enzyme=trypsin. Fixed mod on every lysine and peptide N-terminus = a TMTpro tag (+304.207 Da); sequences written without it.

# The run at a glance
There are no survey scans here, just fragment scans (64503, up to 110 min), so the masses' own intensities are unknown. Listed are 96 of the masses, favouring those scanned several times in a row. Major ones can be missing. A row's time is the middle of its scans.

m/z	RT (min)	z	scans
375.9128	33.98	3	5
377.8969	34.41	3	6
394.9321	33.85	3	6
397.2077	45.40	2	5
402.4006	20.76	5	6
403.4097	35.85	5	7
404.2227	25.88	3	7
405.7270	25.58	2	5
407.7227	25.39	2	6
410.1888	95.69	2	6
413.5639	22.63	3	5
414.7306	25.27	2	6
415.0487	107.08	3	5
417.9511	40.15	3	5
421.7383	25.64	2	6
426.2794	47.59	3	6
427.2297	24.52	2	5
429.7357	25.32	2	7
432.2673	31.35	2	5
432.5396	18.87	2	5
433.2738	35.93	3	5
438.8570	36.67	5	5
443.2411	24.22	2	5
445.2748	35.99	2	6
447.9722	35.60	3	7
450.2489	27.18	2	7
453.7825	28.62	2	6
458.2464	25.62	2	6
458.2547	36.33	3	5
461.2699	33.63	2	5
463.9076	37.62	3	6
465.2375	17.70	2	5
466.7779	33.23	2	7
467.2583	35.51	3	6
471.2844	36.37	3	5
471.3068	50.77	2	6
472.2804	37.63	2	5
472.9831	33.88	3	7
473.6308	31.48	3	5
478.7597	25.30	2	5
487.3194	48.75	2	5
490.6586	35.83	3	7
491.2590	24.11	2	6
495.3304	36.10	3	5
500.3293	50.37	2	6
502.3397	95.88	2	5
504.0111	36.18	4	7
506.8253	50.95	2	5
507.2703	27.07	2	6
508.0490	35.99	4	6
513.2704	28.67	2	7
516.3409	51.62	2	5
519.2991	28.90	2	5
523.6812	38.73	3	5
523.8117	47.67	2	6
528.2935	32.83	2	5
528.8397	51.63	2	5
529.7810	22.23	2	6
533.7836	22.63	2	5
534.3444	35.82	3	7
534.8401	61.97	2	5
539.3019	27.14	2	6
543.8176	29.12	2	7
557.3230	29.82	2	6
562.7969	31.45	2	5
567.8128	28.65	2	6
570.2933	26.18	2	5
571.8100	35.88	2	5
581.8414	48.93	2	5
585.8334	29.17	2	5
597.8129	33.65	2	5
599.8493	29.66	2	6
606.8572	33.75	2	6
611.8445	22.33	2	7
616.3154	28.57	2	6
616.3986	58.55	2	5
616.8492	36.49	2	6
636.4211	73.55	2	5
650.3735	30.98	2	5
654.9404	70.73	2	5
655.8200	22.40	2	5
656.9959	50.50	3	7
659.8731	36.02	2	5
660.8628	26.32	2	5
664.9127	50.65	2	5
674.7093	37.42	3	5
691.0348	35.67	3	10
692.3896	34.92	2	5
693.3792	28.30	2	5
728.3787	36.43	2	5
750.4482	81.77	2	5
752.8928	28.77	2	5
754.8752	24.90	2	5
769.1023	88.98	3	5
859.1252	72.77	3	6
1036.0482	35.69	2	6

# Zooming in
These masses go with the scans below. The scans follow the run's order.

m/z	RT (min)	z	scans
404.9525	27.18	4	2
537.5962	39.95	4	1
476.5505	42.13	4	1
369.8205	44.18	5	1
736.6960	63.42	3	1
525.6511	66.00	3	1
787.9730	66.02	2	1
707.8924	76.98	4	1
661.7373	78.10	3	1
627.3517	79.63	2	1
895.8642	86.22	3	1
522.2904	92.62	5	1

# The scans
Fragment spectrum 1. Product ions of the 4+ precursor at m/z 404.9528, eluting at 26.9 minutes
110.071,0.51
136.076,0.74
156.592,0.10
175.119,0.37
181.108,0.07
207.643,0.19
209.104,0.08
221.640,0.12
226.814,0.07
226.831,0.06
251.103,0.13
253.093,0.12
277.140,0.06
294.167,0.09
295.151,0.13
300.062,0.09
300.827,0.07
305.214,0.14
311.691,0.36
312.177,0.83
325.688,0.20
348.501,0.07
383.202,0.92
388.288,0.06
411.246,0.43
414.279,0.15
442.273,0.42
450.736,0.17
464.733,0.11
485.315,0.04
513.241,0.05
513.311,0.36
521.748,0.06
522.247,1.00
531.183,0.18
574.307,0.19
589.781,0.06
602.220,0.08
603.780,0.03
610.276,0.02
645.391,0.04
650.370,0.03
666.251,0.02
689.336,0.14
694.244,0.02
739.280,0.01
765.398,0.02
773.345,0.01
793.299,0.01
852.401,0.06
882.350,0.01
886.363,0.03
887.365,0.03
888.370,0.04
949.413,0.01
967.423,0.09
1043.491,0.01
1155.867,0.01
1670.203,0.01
Assignments:
* 175.119 = y1
* 312.177 = y2
* 156.592 = y2++
* 411.246 = y3
* 574.307 = y4
* 689.336 = y5
* 852.401 = y6
* 967.423 = y7
* 442.273 = b1
* 221.640 = b1++
* 513.311 = b2
* 650.370 = b3
* 325.688 = b3++
* 765.398 = b4
* 383.202 = b4++
* 464.733 = b5++
* 1043.491 = b6
* 522.247 = b6++
* 348.501 = b6+++
* 603.780 = b7++
* 294.167 = y2-H2O
* 295.151 = y2-NH3
* 949.413 = y7-H2O
* 513.241 = b6-H2O++
* 414.279 = a1
* 485.315 = a2
* 181.108 = AH-CO internal
* 209.104 = AH internal
* 253.093 = HD internal
* 531.183 = HDYD internal
* 110.071 = imm H
* 136.076 = imm Y
* 305.214 = tag ion
Best hit: HAHDYDYVHR, probability 99%

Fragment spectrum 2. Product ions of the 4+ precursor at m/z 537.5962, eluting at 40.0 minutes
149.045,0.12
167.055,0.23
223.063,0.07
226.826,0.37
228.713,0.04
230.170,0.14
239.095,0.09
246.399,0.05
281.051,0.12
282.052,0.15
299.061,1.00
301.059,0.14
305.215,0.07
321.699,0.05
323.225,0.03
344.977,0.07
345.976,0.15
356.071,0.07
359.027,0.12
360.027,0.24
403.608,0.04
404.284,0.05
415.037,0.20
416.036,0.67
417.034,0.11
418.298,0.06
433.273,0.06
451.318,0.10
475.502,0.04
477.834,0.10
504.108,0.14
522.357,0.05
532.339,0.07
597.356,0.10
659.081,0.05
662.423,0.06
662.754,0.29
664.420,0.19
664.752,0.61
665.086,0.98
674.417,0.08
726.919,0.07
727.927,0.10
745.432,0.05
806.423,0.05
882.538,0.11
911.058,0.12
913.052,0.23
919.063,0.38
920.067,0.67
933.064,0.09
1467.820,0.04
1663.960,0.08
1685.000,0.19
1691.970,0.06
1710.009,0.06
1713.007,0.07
Assignments:
* 451.318 = y1
* 522.357 = y2
* 477.834 = y3++
* 433.273 = b1
* 532.339 = b2
* 597.356 = b5++
* 305.215 = tag ion
Best hit: QVNKDKAK, probability 80%

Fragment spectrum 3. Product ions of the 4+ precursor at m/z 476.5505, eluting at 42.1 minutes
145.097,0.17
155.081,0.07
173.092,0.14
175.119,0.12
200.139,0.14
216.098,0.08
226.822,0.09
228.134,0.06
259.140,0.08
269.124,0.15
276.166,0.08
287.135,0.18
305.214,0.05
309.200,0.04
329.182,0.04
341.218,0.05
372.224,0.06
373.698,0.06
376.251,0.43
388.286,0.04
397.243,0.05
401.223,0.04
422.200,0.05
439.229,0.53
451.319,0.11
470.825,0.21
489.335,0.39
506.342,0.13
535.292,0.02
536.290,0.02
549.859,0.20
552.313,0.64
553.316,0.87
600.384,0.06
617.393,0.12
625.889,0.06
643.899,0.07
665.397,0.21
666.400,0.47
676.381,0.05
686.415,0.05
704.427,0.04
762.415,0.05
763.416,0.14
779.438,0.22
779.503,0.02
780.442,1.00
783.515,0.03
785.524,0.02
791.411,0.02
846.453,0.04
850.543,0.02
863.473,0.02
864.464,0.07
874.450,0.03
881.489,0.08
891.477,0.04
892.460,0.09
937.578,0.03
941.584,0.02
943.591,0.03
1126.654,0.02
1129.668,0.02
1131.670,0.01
Assignments:
* 451.319 = y1
* 470.825 = y3++
* 506.342 = y4++
* 549.859 = y5++
* 600.384 = y6++
* 643.899 = y7++
* 376.251 = b1
* 489.335 = b2
* 617.393 = b3
* 704.427 = b4
* 686.415 = b4-H2O
* 216.098 = SAG internal
* 329.182 = IQS internal
* 305.214 = tag ion
Best hit: AIQSTSAGKK, probability 99%

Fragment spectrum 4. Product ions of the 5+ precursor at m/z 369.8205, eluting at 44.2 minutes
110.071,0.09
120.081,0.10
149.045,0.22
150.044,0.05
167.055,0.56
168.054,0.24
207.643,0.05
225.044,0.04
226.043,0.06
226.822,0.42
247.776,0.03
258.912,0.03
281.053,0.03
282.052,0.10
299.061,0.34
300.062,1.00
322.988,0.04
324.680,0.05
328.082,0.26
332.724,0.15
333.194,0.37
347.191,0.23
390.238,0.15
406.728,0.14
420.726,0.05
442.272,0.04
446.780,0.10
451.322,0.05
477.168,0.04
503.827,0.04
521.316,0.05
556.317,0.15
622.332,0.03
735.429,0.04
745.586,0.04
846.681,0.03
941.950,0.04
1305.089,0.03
Assignments: no ion series assigned
Best hit: no reliable match

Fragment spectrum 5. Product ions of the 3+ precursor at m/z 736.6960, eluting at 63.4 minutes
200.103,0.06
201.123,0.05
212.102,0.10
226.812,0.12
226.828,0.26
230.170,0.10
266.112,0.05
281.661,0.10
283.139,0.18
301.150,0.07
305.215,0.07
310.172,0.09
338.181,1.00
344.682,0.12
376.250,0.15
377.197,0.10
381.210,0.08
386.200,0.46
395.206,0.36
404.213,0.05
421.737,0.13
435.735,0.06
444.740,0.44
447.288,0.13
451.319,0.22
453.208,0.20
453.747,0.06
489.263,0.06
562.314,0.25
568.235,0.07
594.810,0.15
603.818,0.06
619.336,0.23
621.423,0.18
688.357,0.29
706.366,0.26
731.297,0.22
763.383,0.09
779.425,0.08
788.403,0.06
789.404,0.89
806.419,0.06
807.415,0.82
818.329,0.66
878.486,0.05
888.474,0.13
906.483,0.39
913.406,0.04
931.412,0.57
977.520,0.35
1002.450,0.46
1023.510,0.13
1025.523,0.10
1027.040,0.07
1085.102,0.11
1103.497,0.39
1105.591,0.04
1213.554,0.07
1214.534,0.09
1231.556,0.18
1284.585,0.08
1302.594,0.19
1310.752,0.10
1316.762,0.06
Assignments:
* 338.181 = y2
* 453.208 = y3
* 568.235 = y4
* 731.297 = y5
* 818.329 = y6
* 931.412 = y7
* 1002.450 = y8
* 1103.497 = y9
* 1231.556 = y10
* 1302.594 = y11
* 376.250 = b1
* 447.288 = b2
* 562.314 = b3
* 619.336 = b4
* 706.366 = b5
* 807.415 = b6
* 906.483 = b7
* 977.520 = b8
* 913.406 = y7-H2O
* 1213.554 = y10-H2O
* 1214.534 = y10-NH3
* 1284.585 = y11-H2O
* 688.357 = b5-H2O
* 789.404 = b6-H2O
* 888.474 = b7-H2O
* 779.425 = a6
* 878.486 = a7
* 200.103 = AQ internal
* 201.123 = TV internal
* 283.139 = AQT-H2O internal
* 301.150 = AQT internal
* 305.215 = tag ion
Best hit: AADGSTVAQTALSYDDYR, probability 99%

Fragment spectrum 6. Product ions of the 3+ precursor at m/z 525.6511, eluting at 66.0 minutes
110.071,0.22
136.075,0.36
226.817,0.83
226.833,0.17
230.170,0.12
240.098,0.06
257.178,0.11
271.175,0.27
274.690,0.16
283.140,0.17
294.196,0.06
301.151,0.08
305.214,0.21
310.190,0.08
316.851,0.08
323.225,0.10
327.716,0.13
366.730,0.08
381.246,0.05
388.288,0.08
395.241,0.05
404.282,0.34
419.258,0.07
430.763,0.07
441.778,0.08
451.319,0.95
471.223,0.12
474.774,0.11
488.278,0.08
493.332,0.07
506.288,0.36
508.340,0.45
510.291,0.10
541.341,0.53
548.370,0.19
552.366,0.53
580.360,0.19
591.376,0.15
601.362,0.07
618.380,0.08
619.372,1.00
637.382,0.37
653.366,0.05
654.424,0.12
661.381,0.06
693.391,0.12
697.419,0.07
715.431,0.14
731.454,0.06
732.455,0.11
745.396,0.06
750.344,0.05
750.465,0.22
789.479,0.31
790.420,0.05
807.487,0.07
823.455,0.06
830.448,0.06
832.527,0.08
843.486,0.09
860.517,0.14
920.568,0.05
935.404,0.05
Assignments:
* 451.319 = y1
* 552.366 = y2
* 715.431 = y3
* 843.486 = y5
* 419.258 = b2
* 506.288 = b3
* 619.372 = b4
* 732.455 = b5
* 789.479 = b6
* 860.517 = b7
* 697.419 = y3-H2O
* 488.278 = b3-H2O
* 601.362 = b4-H2O
* 591.376 = a4
* 136.075 = imm Y
* 305.214 = tag ion
Best hit: GGSLLGAYTK, probability 99%

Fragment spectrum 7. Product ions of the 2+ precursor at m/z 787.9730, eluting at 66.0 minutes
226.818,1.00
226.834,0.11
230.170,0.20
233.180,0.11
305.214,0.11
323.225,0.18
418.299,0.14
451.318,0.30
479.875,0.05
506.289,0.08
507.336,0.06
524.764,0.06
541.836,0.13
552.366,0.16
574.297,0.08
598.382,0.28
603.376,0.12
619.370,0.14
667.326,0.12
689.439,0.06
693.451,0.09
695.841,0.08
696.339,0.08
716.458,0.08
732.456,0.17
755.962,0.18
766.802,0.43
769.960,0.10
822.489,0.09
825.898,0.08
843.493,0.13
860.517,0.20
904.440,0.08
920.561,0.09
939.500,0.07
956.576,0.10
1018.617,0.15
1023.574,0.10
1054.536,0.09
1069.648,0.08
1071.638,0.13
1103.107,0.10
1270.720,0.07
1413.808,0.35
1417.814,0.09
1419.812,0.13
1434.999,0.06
Same neutral mass as scan 6, at another charge and at about the same time. Shared peaks include that scan's b3, b4, b5, b7, y1, y2 and y5.
Assignments:
* 451.318 = y1
* 552.366 = y2
* 843.493 = y5
* 956.576 = y6
* 1069.648 = y7
* 506.289 = b3
* 619.370 = b4
* 732.456 = b5
* 860.517 = b7
* 1023.574 = b8
* 305.214 = tag ion
Best hit: GGSLLGAYTK, probability 99%

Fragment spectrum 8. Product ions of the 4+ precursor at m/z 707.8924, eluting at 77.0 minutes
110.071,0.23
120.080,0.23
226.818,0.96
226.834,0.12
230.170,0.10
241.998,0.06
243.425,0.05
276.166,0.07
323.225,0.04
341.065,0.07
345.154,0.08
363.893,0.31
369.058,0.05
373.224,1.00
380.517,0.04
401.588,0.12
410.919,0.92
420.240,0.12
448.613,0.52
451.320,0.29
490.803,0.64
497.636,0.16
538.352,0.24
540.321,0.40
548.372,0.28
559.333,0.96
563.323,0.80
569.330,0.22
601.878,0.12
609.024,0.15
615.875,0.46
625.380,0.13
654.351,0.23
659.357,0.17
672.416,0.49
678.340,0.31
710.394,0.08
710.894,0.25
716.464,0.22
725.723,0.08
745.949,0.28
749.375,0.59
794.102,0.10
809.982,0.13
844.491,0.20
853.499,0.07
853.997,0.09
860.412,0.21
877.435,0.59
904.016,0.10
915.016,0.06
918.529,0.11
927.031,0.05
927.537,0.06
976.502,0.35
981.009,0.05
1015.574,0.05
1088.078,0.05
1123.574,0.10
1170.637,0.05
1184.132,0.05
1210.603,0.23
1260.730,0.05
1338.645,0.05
Assignments:
* 276.166 = y2
* 678.340 = y6
* 749.375 = y7
* 877.435 = y8
* 976.502 = y9
* 1123.574 = y10
* 1210.603 = y11
* 420.240 = b1
* 490.803 = b3++
* 559.333 = b4++
* 373.224 = b4+++
* 615.875 = b5++
* 410.919 = b5+++
* 672.416 = b6++
* 448.613 = b6+++
* 745.949 = b7++
* 497.636 = b7+++
* 809.982 = b8++
* 540.321 = b8+++
* 853.499 = b9++
* 569.330 = b9+++
* 927.031 = b10++
* 860.412 = y8-NH3
* 844.491 = b9-H2O++
* 110.071 = imm H
* 120.080 = imm F
* 853.997 = b9++ 13C
* 927.537 = b10++ 13C
Best hit: DKQHLLFQSFVQADSSITR, probability 99%

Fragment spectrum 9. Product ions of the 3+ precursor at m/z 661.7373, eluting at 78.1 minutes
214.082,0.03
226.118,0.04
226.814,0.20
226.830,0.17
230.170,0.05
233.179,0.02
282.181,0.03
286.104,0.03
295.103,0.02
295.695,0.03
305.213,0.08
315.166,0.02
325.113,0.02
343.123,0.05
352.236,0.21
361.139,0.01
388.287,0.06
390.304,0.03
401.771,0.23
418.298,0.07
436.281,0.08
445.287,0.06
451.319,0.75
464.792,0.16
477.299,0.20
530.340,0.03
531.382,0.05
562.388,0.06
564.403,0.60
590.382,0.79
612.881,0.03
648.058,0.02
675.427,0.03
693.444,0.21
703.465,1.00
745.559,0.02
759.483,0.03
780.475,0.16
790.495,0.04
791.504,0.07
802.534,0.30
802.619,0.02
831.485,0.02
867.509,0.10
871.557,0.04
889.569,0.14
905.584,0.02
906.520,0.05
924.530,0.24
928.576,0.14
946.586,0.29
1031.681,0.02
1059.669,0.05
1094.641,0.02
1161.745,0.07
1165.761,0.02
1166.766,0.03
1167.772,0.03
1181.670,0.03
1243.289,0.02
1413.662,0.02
Assignments:
* 451.319 = y1
* 564.403 = y2
* 693.444 = y3
* 780.475 = y4
* 867.509 = y5
* 924.530 = y6
* 1094.641 = y8
* 1181.670 = y9
* 477.299 = b2
* 590.382 = b3
* 703.465 = b4
* 802.534 = b5
* 889.569 = b6
* 946.586 = b7
* 1059.669 = b8
* 675.427 = y3-H2O
* 906.520 = y6-H2O
* 871.557 = b6-H2O
* 928.576 = b7-H2O
* 562.388 = a3
* 1031.681 = a8
* 315.166 = SGIG internal
* 305.213 = tag ion
Best hit: TAILVSGIGSSELK, probability 99%

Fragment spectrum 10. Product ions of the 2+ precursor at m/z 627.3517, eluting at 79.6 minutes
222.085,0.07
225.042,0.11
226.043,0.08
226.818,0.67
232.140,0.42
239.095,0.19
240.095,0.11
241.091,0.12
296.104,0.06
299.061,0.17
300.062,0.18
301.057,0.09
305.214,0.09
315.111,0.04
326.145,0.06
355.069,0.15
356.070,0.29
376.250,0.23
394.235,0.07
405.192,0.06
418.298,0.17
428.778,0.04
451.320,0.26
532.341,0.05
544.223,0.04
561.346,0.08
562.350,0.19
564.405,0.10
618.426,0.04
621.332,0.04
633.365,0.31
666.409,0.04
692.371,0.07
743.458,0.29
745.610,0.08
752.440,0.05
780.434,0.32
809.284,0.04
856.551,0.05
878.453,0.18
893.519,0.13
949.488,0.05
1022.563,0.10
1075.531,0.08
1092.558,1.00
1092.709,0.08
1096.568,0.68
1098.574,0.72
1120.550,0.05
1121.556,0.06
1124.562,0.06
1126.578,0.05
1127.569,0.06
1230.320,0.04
Assignments:
* 232.140 = y2
* 621.332 = y5
* 692.371 = y6
* 878.453 = y7
* 376.250 = b1
* 633.365 = b3
* 780.434 = b4
* 893.519 = b5
* 1022.563 = b6
* 752.440 = a4
* 405.192 = WAF internal
* 305.214 = tag ion
Best hit: AWAFLEGR, probability 99%

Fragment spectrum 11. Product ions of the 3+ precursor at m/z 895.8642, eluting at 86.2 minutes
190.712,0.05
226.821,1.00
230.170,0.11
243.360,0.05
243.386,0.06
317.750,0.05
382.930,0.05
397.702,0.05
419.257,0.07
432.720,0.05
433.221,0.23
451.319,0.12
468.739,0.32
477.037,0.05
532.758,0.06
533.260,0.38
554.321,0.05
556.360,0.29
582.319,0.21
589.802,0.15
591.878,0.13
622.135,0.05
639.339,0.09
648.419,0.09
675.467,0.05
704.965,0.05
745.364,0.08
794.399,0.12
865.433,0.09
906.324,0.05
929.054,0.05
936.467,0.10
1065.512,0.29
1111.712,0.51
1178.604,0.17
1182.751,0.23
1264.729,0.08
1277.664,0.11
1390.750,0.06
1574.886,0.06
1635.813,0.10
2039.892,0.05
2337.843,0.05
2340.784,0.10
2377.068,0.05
Assignments:
* 451.319 = y1
* 1111.712 = y4
* 556.360 = y4++
* 1182.751 = y5
* 591.878 = y5++
* 648.419 = y6++
* 704.965 = y7++
* 419.257 = b1
* 582.319 = b2
* 794.399 = b4
* 865.433 = b5
* 936.467 = b6
* 1065.512 = b7
* 1178.604 = b8
* 1277.664 = b9
* 1390.750 = b10
* 554.321 = a2
Best hit: NYPDAAELVLLAPMKK, probability 99%

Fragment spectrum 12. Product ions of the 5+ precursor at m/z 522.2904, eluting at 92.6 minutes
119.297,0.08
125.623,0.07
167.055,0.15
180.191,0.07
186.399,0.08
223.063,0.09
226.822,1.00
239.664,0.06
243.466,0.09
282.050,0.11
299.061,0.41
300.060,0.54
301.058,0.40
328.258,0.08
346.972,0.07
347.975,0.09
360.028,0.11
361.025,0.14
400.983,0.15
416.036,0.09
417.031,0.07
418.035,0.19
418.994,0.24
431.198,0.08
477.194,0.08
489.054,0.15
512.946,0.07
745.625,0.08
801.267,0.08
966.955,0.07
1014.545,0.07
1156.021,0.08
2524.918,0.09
Assignments: no ion series assigned
Best hit: no peptide assigned

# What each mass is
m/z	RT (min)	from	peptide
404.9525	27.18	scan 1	HAHDYDYVHR
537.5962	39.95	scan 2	QVNKDKAK (uncertain)
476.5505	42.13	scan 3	AIQSTSAGKK
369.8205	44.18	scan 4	unassigned
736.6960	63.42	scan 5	AADGSTVAQTALSYDDYR
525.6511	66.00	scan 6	GGSLLGAYTK
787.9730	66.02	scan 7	GGSLLGAYTK
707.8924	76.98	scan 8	DKQHLLFQSFVQADSSITR
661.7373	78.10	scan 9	TAILVSGIGSSELK
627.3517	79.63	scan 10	AWAFLEGR
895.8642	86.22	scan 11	NYPDAAELVLLAPMKK
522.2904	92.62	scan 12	unassigned